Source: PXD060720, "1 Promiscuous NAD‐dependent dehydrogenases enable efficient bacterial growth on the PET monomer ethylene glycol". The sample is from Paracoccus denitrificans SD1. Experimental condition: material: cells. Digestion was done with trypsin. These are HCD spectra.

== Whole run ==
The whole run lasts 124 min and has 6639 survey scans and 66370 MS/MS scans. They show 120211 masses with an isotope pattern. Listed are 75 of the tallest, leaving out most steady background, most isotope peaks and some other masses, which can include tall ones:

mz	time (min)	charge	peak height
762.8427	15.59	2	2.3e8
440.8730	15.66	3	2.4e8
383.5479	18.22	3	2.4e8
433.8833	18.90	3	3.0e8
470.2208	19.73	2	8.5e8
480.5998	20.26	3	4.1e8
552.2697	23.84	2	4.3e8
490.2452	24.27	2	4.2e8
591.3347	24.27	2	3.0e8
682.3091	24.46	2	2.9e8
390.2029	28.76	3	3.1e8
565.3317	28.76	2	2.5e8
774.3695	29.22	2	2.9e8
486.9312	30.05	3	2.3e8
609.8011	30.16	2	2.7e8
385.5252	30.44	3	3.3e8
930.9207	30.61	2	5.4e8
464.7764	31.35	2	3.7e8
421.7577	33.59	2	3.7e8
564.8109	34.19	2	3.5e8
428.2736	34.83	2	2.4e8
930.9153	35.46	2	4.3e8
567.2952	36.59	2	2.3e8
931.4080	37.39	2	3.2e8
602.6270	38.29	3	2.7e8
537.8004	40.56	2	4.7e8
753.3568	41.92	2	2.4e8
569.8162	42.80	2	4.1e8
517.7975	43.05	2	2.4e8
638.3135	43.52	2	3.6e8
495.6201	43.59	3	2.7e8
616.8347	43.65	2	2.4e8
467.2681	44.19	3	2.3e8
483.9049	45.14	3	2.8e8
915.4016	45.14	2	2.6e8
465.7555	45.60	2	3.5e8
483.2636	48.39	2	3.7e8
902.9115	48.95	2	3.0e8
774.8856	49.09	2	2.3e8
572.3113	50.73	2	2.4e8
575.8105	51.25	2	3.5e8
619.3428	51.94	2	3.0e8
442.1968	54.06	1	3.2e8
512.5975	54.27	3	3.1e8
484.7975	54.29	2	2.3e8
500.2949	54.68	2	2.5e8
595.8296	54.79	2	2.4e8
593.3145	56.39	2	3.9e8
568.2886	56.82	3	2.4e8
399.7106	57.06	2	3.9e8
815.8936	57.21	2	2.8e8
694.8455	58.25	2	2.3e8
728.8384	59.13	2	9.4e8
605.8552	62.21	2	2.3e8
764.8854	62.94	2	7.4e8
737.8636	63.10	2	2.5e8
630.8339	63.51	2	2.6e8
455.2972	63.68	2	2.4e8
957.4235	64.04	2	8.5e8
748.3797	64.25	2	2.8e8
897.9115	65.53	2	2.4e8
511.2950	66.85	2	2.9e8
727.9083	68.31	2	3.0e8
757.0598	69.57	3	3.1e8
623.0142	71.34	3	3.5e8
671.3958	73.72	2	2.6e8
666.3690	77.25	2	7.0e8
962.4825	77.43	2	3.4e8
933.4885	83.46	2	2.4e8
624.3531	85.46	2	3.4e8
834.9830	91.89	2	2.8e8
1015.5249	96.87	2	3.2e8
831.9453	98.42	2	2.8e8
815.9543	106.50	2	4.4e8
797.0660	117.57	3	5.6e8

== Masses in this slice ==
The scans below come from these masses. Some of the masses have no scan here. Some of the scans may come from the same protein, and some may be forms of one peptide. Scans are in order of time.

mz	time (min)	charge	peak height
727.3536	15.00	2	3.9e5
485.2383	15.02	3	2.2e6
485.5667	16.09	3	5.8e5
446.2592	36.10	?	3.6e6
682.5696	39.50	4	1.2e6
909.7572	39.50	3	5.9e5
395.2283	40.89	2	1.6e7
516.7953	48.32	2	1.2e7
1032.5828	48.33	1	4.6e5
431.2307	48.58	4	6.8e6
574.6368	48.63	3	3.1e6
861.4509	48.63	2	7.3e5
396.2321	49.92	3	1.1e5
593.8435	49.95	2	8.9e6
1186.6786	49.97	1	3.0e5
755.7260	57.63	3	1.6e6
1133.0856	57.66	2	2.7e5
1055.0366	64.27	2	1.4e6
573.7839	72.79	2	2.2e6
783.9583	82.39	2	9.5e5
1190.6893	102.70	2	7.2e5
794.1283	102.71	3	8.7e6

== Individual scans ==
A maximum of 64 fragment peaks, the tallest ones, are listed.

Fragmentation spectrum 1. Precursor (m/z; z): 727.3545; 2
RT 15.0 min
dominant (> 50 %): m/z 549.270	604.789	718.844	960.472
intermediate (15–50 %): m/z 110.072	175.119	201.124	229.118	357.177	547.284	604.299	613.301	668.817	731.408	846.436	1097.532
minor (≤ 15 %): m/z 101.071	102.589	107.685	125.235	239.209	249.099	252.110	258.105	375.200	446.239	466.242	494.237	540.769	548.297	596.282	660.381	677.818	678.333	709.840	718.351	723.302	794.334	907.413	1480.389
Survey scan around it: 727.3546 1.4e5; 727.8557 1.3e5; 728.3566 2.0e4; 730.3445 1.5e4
Candidate sequences:
1. VEQHNDAITAAER (0.99)
From: Protein translocase subunit SecD (secD, A1B1X3)
Fragment matches:
imm Q	101.071
imm H	110.072
y_1	175.119
a_2	201.124
b_2	229.118
int. HN	252.110
b_3	357.177
y_3	375.200
y_4	446.239
a_4	466.242
b_4	494.237
y_5	547.284
y_10(2+)	549.270
y_11-H2O(2+)	604.299
y_11-NH3(2+)	604.789
y_11(2+)	613.301
y_12-H2O(2+)	668.817
y_12(2+)	677.818
precursor-H2O(2+)	718.351
precursor-NH3(2+)	718.844
b_6	723.302
y_7	731.408
b_7	794.334
y_8	846.436
b_8	907.413
y_9	960.472
y_10	1097.532

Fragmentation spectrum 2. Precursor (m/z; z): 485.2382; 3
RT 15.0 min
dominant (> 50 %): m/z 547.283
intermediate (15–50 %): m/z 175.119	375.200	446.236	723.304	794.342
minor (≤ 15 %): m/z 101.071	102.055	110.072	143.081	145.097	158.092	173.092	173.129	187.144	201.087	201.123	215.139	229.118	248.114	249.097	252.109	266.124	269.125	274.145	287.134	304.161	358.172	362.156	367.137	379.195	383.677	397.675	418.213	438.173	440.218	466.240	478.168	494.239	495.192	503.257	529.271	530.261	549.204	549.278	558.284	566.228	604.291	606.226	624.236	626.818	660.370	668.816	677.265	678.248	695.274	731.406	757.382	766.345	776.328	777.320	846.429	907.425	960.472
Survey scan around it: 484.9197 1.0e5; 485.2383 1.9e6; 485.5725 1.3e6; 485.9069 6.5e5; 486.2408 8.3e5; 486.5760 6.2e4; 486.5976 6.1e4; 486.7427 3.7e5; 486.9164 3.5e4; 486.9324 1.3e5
Same neutral mass as scan 1, in a different charge state and at about the same time. The peaks in common include that scan's b_8, y_1, y_3, y_4, y_5, y_7, y_8 and y_9.
Candidate sequences:
1. VEQHNDAITAAER (0.99)
From: Protein translocase subunit SecD (secD, A1B1X3)
Fragment matches:
imm Q	101.071
imm E	102.055
imm H	110.072
int. AA	143.081
int. TA-CO	145.097
y_1-NH3	158.092
int. TA	173.092
y_1	175.119
int. IT-CO	187.144
int. AE	201.087
a_2	201.123
int. IT	215.139
b_2	229.118
int. HN	252.109
int. QH	266.124
y_5(2+)	274.145
y_2-NH3	287.134
y_2	304.161
y_3-NH3	358.172
b_6(2+)	362.156
int. HND	367.137
y_3	375.200
b_7(2+)	397.675
int. HNDA	438.173
y_4	446.236
a_4	466.240
b_4	494.239
int. QHND	495.192
y_5-H2O	529.271
y_5-NH3	530.261
y_5	547.283
y_11-H2O(2+)	604.291
y_6	660.370
y_12-H2O(2+)	668.816
b_6	723.304
y_7	731.406
a_7	766.345
b_7-H2O	776.328
b_7-NH3	777.320
b_7	794.342
y_8	846.429
b_8	907.425
y_9	960.472

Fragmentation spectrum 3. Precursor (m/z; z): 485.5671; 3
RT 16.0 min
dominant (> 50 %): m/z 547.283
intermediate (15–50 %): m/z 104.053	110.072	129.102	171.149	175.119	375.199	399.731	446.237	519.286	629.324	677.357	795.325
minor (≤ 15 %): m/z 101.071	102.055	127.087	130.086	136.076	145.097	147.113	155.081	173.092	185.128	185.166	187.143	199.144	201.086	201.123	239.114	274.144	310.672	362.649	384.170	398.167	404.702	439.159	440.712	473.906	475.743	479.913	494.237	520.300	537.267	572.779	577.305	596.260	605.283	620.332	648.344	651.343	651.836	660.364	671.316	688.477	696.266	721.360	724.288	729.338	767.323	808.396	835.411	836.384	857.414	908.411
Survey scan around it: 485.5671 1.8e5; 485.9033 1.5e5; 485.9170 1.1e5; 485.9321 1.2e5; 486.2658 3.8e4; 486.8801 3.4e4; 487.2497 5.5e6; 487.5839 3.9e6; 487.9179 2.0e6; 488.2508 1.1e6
Against scan 1, this peptide measures about 0.99 Da heavier. Recurring here: scan 1's b_4, y_1, y_3, y_4 and y_5. Shifted by that mass: scan 1's b_6 to 724.288, b_7 to 795.325, b_8 to 908.411.
Candidate sequences:
1. VEQHN[Deamidated]DAITAAER (0.95)
From: Protein translocase subunit SecD (secD, A1B1X3)
Fragment matches:
imm Q	101.071
imm E	102.055
imm H	110.072
int. TA-CO	145.097
int. TA-H2O	155.081
int. TA	173.092
y_1	175.119
int. AI	185.128
int. AE	201.086
a_2	201.123
y_5(2+)	274.144
b_6(2+)	362.649
y_3	375.199
b_7(2+)	398.167
int. HN[Deamidated]DA	439.159
y_4	446.237
b_4	494.237
y_5	547.283
y_11-NH3(2+)	605.283
y_6	660.364
b_6	724.288
b_7	795.325
b_8	908.411

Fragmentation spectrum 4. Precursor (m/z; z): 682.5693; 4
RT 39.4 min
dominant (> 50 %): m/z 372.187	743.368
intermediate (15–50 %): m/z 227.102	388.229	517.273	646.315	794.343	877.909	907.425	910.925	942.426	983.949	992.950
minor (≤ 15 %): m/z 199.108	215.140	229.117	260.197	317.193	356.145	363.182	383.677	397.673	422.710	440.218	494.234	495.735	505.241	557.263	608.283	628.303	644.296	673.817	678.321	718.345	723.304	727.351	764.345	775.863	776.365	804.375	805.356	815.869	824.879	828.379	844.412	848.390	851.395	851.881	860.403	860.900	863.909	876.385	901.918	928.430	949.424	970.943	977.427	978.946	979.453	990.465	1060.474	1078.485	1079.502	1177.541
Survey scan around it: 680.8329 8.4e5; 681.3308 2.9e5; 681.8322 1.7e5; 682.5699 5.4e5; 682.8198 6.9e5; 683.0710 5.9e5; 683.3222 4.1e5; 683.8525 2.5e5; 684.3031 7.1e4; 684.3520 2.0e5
Relative to scan 1, this peptide measures about 1273.55 Da heavier. Recurring here: scan 1's b_2, b_4, b_6, b_7 and b_8.
Candidate sequences:
1. VEQHNDAITAAERN[Deamidated]GFETPEEAAAR (0.98)
From: Protein translocase subunit SecD (secD, A1B1X3)
Fragment matches:
int. TP	199.108
int. IT	215.140
int. PE	227.102
b_2	229.117
y_3	317.193
int. PEE	356.145
y_7-H2O(2+)	363.182
y_7(2+)	372.187
y_4	388.229
b_7(2+)	397.673
y_8(2+)	422.710
b_4	494.234
b_9-H2O(2+)	495.735
y_5	517.273
b_5	608.283
y_6-H2O	628.303
y_6	646.315
precursor-NH3(4+)	678.321
b_13(2+)	718.345
b_6	723.304
y_7	743.368
b_14(2+)	775.863
b_14(2+) isotope	776.365
b_7	794.343
b_15(2+)	804.375
y_15-H2O(2+)	815.869
y_15(2+)	824.879
y_8	844.412
y_16-H2O(2+)	851.395
y_16-NH3(2+)	851.881
y_16(2+)	860.403
y_16(2+) isotope	860.900
b_16(2+)	877.909
y_17-H2O(2+)	901.918
b_8	907.425
y_17(2+)	910.925
b_17(2+)	942.426
b_18-H2O(2+)	983.949
b_9-H2O	990.465
b_18(2+)	992.950
b_10	1079.502
y_11	1177.541

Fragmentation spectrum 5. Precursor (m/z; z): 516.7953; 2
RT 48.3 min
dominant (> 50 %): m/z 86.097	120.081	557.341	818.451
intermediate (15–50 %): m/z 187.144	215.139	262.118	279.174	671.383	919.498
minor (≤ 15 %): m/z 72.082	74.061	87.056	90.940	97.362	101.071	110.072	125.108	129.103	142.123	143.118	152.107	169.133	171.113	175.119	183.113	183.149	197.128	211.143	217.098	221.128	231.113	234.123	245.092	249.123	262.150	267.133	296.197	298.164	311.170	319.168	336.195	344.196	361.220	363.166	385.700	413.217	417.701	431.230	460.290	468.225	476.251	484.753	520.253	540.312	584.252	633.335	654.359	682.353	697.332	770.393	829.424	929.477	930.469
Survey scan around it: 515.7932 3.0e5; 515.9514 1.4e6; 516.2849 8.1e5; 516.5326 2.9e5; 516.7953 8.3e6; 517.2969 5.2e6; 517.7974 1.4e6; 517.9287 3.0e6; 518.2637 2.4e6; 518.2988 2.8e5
Candidate sequences:
1. LTFNPVVSR (0.99)
From: Protein translocase subunit SecD (secD, A1B1X3)
Fragment matches:
imm V	72.082
imm T	74.061
imm L/I	86.097
imm N	87.056
imm F	120.081
y_1	175.119
a_2	187.144
b_2-H2O	197.128
b_2	215.139
int. TF-CO	221.128
int. TF-H2O	231.113
int. FN-CO	234.123
int. TF	249.123
int. FN	262.118
y_2	262.150
y_5(2+)	279.174
int. PVV	296.197
int. NPV	311.170
y_6(2+)	336.195
b_3-H2O	344.196
y_3	361.220
int. TFN	363.166
y_4	460.290
b_4	476.251
y_5-NH3	540.312
y_5	557.341
b_6-H2O	654.359
y_6	671.383
y_7	818.451
y_8	919.498

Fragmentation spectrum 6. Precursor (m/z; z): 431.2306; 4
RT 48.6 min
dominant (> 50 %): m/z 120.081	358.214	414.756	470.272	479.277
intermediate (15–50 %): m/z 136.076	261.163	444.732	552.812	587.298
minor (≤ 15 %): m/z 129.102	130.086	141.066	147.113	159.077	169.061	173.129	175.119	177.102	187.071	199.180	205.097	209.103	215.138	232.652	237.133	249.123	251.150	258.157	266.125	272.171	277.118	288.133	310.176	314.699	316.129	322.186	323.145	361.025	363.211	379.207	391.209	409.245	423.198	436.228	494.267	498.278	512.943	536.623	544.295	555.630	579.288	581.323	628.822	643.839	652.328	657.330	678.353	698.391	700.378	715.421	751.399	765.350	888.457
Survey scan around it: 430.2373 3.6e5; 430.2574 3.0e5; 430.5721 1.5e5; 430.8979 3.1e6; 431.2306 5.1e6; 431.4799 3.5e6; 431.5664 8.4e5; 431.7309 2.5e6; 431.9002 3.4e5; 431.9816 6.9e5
Candidate sequences:
1. GGAHLLGEVHVQDVYK (0.99)
From: Protein translocase subunit SecD (secD, A1B1X3)
Fragment matches:
y_1-H2O	129.102
y_1-NH3	130.086
imm Y	136.076
y_1	147.113
int. GAH	266.125
y_2	310.176
int. AHL	322.186
b_4	323.145
int. GAHL	379.207
y_3	409.245
int. GEVH	423.198
b_5	436.228
y_7(2+)	444.732
y_8(2+)	494.267
y_13(3+)	512.943
y_14(3+)	536.623
y_15(3+)	555.630
y_10(2+)	587.298
y_11(2+)	643.839
y_5	652.328
b_13(2+)	657.330
y_12(2+)	700.378
y_6	751.399
y_7	888.457

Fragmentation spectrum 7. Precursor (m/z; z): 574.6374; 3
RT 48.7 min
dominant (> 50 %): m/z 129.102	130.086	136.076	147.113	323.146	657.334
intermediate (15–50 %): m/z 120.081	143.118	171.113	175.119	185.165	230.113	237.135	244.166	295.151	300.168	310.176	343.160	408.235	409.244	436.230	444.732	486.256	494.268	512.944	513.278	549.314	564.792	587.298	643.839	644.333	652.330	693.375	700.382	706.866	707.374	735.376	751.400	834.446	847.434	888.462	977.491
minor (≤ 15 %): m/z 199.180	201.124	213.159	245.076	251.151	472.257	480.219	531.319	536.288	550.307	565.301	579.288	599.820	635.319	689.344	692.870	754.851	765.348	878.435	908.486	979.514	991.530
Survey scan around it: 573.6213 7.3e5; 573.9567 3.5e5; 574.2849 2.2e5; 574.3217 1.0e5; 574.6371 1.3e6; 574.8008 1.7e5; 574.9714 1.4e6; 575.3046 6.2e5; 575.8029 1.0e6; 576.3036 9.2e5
The same neutral mass as scan 6, at another charge and at about the same time. The peaks in common include that scan's y_6, y_7, y_7(2+), y_8(2+), y_10(2+), y_11(2+), y_12(2+) and y_13(3+).
Candidate sequences:
1. GGAHLLGEVHVQDVYK (0.99)
From: Protein translocase subunit SecD (secD, A1B1X3)
Fragment matches:
y_1-H2O	129.102
y_1-NH3	130.086
imm Y	136.076
int. LG-CO	143.118
y_1	147.113
int. LG	171.113
int. VH	237.135
int. HL	251.151
a_4	295.151
y_2	310.176
b_4	323.146
int. VQD	343.160
a_5	408.235
y_3	409.244
b_5	436.230
y_7(2+)	444.732
int. HVQD	480.219
b_10(2+)	486.256
y_8(2+)	494.268
y_13(3+)	512.944
y_13(3+) isotope	513.278
b_6	549.314
y_10(2+)	587.298
b_12(2+)	599.820
y_11(2+)	643.839
y_5	652.330
b_13(2+)	657.334
y_12(2+)	700.382
b_14(2+)	706.866
b_14(2+) isotope	707.374
b_8	735.376
y_6	751.400
b_9	834.446
y_7	888.462

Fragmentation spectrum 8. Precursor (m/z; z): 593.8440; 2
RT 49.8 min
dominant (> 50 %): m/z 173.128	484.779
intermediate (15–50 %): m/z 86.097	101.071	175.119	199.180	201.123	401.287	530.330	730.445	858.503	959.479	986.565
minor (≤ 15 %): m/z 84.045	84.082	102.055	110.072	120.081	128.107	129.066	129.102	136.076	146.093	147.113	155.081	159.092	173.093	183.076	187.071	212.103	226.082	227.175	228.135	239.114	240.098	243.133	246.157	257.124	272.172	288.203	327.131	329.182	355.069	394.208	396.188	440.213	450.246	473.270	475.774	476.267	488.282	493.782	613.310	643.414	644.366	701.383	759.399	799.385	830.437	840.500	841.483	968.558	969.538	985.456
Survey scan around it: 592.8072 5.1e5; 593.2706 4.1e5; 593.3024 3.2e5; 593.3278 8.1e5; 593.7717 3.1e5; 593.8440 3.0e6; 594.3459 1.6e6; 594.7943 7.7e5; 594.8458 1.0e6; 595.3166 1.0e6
Candidate sequences:
1. TVQQSLEIIR (0.99)
From: Protein translocase subunit SecD (secD, A1B1X3)
Fragment matches:
imm E-H2O	84.045
imm L/I	86.097
imm Q	101.071
imm E	102.055
a_2	173.128
y_1	175.119
int. II-CO	199.180
b_2	201.123
int. II	227.175
int. VQ	228.135
int. LE	243.133
int. QQ	257.124
y_2	288.203
b_3	329.182
y_3	401.287
b_4-NH3	440.213
y_8-H2O(2+)	484.779
y_8(2+)	493.782
y_4	530.330
y_5	643.414
y_6	730.445
y_7-H2O	840.500
y_7-NH3	841.483
y_7	858.503
y_8-H2O	968.558
y_8-NH3	969.538
y_8	986.565

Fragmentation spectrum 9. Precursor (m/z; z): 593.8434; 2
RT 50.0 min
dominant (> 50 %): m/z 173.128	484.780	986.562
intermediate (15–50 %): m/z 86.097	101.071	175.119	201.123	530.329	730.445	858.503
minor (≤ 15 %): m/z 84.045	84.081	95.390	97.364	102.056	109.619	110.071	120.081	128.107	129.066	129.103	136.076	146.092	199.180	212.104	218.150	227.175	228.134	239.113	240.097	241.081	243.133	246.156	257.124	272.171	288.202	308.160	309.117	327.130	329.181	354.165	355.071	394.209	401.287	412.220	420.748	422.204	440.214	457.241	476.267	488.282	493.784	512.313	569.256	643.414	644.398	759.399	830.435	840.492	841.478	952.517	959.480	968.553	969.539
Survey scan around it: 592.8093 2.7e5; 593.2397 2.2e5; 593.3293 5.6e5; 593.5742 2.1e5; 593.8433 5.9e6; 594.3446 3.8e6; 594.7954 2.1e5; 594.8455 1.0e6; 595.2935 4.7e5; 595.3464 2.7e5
Same precursor as scan 8 and at about the same time. Shared peaks include scan 8's y_2, y_3, y_4, y_5, y_6, y_7, y_8 and y_8(2+).
Candidate sequences:
1. TVQQSLEIIR (0.99)
From: Protein translocase subunit SecD (secD, A1B1X3)
Fragment matches:
imm E-H2O	84.045
imm L/I	86.097
imm Q	101.071
imm E	102.056
a_2	173.128
y_1	175.119
int. II-CO	199.180
b_2	201.123
int. II	227.175
int. VQ	228.134
int. LE	243.133
int. QQ	257.124
y_2	288.202
b_3	329.181
y_3	401.287
y_7-H2O(2+)	420.748
b_4-NH3	440.214
b_4	457.241
y_8-H2O(2+)	484.780
y_8(2+)	493.784
y_4-H2O	512.313
y_4	530.329
y_5	643.414
y_6	730.445
y_7-H2O	840.492
y_7-NH3	841.478
y_7	858.503
y_8-H2O	968.553
y_8-NH3	969.539
y_8	986.562

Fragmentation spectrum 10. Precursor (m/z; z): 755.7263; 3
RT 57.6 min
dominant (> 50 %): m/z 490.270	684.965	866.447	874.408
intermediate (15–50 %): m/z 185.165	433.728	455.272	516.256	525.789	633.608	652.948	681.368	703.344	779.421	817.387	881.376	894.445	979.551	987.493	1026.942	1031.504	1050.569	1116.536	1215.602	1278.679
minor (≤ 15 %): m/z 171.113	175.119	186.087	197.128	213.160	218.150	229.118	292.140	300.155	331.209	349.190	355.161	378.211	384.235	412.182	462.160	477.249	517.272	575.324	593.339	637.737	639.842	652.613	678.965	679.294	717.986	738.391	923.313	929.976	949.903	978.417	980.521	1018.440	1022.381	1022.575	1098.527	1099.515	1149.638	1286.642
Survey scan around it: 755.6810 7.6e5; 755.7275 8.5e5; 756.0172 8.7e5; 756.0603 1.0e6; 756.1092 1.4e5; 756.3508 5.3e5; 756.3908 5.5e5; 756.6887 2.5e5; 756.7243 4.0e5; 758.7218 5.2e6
Candidate sequences:
1. RVQAPEGQLAVEIGNPEQMAK (0.99)
From: Protein translocase subunit SecD (secD, A1B1X3)
Fragment matches:
int. AV	171.113
int. GQ	186.087
y_2	218.150
int. VE	229.118
int. AVE	300.155
y_3	349.190
int. PEQ	355.161
b_3	384.235
int. PEGQ	412.182
b_8(2+)	433.728
b_4	455.272
y_4	477.249
b_9(2+)	490.270
b_10-NH3(2+)	517.272
b_10(2+)	525.789
b_11(2+)	575.324
b_12(2+)	639.842
b_6	681.368
y_6	703.344
b_7	738.391
y_7	817.387
b_8	866.447
y_8	874.408
y_9	987.493
a_10	1022.575
b_10	1050.569
y_10-H2O	1098.527
y_10-NH3	1099.515
y_10	1116.536
b_11	1149.638
y_11	1215.602
b_12	1278.679
y_12	1286.642

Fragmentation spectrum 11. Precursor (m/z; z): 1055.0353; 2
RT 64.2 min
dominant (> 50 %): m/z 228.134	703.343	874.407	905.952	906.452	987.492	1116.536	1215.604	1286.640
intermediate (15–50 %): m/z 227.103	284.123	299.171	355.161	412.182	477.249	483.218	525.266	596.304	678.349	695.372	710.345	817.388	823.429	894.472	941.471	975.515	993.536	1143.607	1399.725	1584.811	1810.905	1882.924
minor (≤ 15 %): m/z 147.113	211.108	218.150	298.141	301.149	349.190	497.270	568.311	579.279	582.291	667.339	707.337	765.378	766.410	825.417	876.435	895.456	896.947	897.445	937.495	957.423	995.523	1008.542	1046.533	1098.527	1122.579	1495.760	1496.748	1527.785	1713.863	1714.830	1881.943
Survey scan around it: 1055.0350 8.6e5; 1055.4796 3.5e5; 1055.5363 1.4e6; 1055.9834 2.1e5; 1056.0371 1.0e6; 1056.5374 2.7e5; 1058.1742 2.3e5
Compared with scan 10, this peptide measures about 156.10 Da lighter. Recurring here: that scan's y_4, y_6, y_7, y_8, y_9, y_10, y_11 and y_12. Moved by the same mass: scan 10's b_3 to 228.134 (b_2 here), b_4 to 299.171 (b_3 here), b_6 to 525.266 (b_5 here), b_7 to 582.291 (b_6 here), b_8 to 710.345 (b_7 here).
Candidate sequences:
1. VQAPEGQLAVEIGNPEQMAK (0.99)
From: Protein translocase subunit SecD (secD, A1B1X3)
Fragment matches:
y_1	147.113
b_2-NH3	211.108
y_2	218.150
int. PE	227.103
b_2	228.134
int. PEG	284.123
int. APE	298.141
b_3	299.171
y_3	349.190
int. PEQ	355.161
int. PEGQ	412.182
y_4	477.249
a_5	497.270
b_5	525.266
b_6	582.291
int. PEGQLA	596.304
y_6	703.343
b_7	710.345
y_7	817.388
b_8	823.429
y_8	874.407
b_9	894.472
y_17-H2O(2+)	896.947
y_17-NH3(2+)	897.445
y_17(2+)	905.952
y_17(2+) isotope	906.452
y_18(2+)	941.471
y_9	987.492
b_10	993.536
y_10-H2O	1098.527
y_10	1116.536
b_11	1122.579
y_11	1215.604
y_12	1286.640
y_13	1399.725
y_14	1527.785
y_15	1584.811
y_17	1810.905
y_18	1881.943

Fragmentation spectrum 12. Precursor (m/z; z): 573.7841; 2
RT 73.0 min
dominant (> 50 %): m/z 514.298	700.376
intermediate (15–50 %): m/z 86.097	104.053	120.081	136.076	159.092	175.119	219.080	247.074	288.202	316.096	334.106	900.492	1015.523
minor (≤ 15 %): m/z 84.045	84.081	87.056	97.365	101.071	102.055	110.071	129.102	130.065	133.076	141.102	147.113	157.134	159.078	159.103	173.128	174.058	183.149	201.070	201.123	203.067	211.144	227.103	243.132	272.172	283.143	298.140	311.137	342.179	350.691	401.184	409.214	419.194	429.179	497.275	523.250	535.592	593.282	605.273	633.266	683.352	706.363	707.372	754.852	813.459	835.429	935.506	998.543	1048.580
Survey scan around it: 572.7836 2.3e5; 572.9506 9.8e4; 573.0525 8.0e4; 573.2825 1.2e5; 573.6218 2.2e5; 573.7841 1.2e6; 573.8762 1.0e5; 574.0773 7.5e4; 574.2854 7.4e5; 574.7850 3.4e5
Candidate sequences:
1. MDSLWPELR (0.99)
From: Protein translocase subunit SecD (secD, A1B1X3)
Fragment matches:
imm E-H2O	84.045
imm L/I	86.097
imm E	102.055
imm M	104.053
imm W	159.092
int. SL-CO	173.128
y_1	175.119
int. SL	201.123
int. DS	203.067
a_2	219.080
int. PE	227.103
int. EL	243.132
b_2	247.074
y_2	288.202
b_3-H2O	316.096
b_3	334.106
y_5-NH3(2+)	342.179
y_5(2+)	350.691
b_4-H2O	429.179
y_4-NH3	497.275
y_4	514.298
a_5	605.273
b_5	633.266
y_5-NH3	683.352
y_5	700.376
y_6	813.459
y_7	900.492
y_8	1015.523

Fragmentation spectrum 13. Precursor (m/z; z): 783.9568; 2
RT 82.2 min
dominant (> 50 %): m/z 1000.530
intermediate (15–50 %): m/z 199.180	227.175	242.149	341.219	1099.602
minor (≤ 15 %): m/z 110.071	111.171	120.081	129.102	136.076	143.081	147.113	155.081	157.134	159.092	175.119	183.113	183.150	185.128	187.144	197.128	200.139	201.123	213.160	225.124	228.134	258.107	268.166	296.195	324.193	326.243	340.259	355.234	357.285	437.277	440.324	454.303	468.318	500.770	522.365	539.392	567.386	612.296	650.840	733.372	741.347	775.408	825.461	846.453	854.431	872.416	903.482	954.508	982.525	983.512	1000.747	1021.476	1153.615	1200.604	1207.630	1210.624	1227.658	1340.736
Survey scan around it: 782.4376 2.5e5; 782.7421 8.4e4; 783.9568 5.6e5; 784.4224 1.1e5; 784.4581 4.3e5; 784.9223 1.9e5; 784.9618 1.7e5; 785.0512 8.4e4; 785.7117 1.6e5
Candidate sequences:
1. ILIQVPGIGSAEELK (0.99)
From: Protein translocase subunit SecD (secD, A1B1X3)
Fragment matches:
y_1-H2O	129.102
y_1	147.113
int. PG	155.081
int. VP	197.128
a_2	199.180
int. QV-CO	200.139
b_2	227.175
int. QV	228.134
int. IQ	242.149
int. PGI	268.166
b_3	340.259
int. IQV	341.219
int. LIQ	355.234
a_4	440.324
int. LIQV	454.303
b_4	468.318
y_10(2+)	500.770
a_5	539.392
b_5	567.386
y_7	733.372
y_8	846.453
y_9	903.482
y_10-H2O	982.525
y_10-NH3	983.512
y_10	1000.530
y_11	1099.602
y_12-NH3	1210.624
y_12	1227.658
y_13	1340.736

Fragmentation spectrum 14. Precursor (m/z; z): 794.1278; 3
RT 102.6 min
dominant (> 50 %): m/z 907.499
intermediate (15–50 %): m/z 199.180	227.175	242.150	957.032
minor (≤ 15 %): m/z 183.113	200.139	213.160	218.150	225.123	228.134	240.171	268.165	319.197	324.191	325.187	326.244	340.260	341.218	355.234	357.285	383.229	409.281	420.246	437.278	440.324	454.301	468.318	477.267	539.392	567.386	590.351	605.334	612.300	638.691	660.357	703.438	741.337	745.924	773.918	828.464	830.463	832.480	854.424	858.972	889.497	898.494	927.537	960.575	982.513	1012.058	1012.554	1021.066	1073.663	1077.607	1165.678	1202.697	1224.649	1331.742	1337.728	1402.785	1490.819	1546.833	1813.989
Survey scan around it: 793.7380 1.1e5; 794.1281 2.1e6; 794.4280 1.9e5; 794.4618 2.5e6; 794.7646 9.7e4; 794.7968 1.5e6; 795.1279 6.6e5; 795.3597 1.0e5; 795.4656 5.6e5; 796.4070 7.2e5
Against scan 13, this peptide measures about 813.46 Da heavier. The peaks in common include scan 13's b_2, b_3, b_4 and b_5. Shifted by that mass, divided by the ion's charge: scan 13's y_1 to 960.575 (y_9 here), y_7 to 1546.833 (y_15 here), y_10 to 1813.989 (y_18 here), y_10(2+) to 907.499 (y_18(2+) here).
Candidate sequences:
1. ILIQVPGIGSAEELKELIGTTAK (0.99)
From: Protein translocase subunit SecD (secD, A1B1X3)
Fragment matches:
a_2	199.180
y_2-H2O	200.139
y_2	218.150
b_2	227.175
int. QV	228.134
int. IQ	242.150
int. PGI	268.165
y_3	319.197
int. QVP	325.187
b_3	340.260
int. IQV	341.218
int. LIQ	355.234
y_4	420.246
a_4	440.324
int. LIQV	454.301
b_4	468.318
y_5	477.267
a_5	539.392
b_5	567.386
y_6	590.351
y_7	703.438
y_15(2+)	773.918
y_16(2+)	830.463
y_8	832.480
y_17(2+)	858.972
y_18-H2O(2+)	898.494
y_18(2+)	907.499
y_19(2+)	957.032
y_9	960.575
y_20-H2O(2+)	1012.058
y_20-NH3(2+)	1012.554
y_20(2+)	1021.066
y_10	1073.663
y_21(2+)	1077.607
y_11	1202.697
y_12	1331.742
y_13	1402.785
y_15	1546.833
y_18	1813.989

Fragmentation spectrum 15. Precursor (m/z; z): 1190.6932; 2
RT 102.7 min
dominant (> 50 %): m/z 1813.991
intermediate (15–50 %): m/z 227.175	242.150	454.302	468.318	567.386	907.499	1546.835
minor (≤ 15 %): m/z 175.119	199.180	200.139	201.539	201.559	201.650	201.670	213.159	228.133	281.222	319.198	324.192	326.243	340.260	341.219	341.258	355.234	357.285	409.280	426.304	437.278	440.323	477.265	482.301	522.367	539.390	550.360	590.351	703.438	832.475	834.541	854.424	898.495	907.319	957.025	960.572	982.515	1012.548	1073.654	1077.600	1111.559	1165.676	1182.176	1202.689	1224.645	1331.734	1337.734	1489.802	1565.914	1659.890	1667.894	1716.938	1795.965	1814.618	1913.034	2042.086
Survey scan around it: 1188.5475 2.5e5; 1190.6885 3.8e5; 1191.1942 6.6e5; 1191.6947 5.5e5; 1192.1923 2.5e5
Same neutral mass as scan 14, in a different charge state and at about the same time. Shared peaks include that scan's y_10, y_11, y_12, y_15, y_18, y_18(2+), y_19(2+) and y_21(2+).
Candidate sequences:
1. ILIQVPGIGSAEELKELIGTTAK (0.99)
From: Protein translocase subunit SecD (secD, A1B1X3)
Fragment matches:
a_2	199.180
y_2-H2O	200.139
b_2	227.175
int. QV	228.133
int. IQ	242.150
y_3	319.198
b_3	340.260
int. IQV	341.219
int. LIQ	355.234
a_4	440.323
int. LIQV	454.302
b_4	468.318
y_5	477.265
a_5	539.390
b_5-NH3	550.360
b_5	567.386
y_6	590.351
y_7	703.438
y_8	832.475
b_8	834.541
y_18-H2O(2+)	898.495
y_18(2+)	907.499
y_19(2+)	957.025
y_9	960.572
y_20-NH3(2+)	1012.548
y_10	1073.654
y_21(2+)	1077.600
precursor-NH3(2+)	1182.176
y_11	1202.689
y_12	1331.734
y_14	1489.802
y_15	1546.835
y_17	1716.938
y_18-H2O	1795.965
y_18	1813.991
y_19	1913.034

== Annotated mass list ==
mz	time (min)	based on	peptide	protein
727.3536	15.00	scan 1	VEQHNDAITAAER	secD
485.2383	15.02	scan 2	VEQHNDAITAAER	secD
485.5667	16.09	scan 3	VEQHN[Deamidated]DAITAAER	secD
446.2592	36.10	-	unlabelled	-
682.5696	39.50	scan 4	VEQHNDAITAAERN[Deamidated]GFETPEEAAAR	secD
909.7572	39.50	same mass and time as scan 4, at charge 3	VEQHNDAITAAERN[Deamidated]GFETPEEAAAR	secD
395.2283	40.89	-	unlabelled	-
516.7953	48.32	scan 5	LTFNPVVSR	secD
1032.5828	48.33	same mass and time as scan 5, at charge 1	LTFNPVVSR	secD
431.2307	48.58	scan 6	GGAHLLGEVHVQDVYK	secD
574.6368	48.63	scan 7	GGAHLLGEVHVQDVYK	secD
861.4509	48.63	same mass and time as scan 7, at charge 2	GGAHLLGEVHVQDVYK	secD
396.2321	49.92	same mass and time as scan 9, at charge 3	TVQQSLEIIR	secD
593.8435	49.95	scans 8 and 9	TVQQSLEIIR	secD
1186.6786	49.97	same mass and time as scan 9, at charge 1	TVQQSLEIIR	secD
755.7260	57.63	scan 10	RVQAPEGQLAVEIGNPEQMAK	secD
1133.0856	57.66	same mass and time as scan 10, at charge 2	RVQAPEGQLAVEIGNPEQMAK	secD
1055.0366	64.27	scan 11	VQAPEGQLAVEIGNPEQMAK	secD
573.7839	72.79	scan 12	MDSLWPELR	secD
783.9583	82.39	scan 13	ILIQVPGIGSAEELK	secD
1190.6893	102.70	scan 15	ILIQVPGIGSAEELKELIGTTAK	secD
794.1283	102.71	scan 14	ILIQVPGIGSAEELKELIGTTAK	secD

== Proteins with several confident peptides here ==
- Scans 1, 2, 3, 4, 5, 6, 7, 8, 9, 10, 11, 12, 13, 14 and 15: 10 peptides of Protein translocase subunit SecD (secD, A1B1X3). These scans cover residues 32-56, 76-91, 94-102, 117-137, 185-194 and 215-246 of its 554 residues.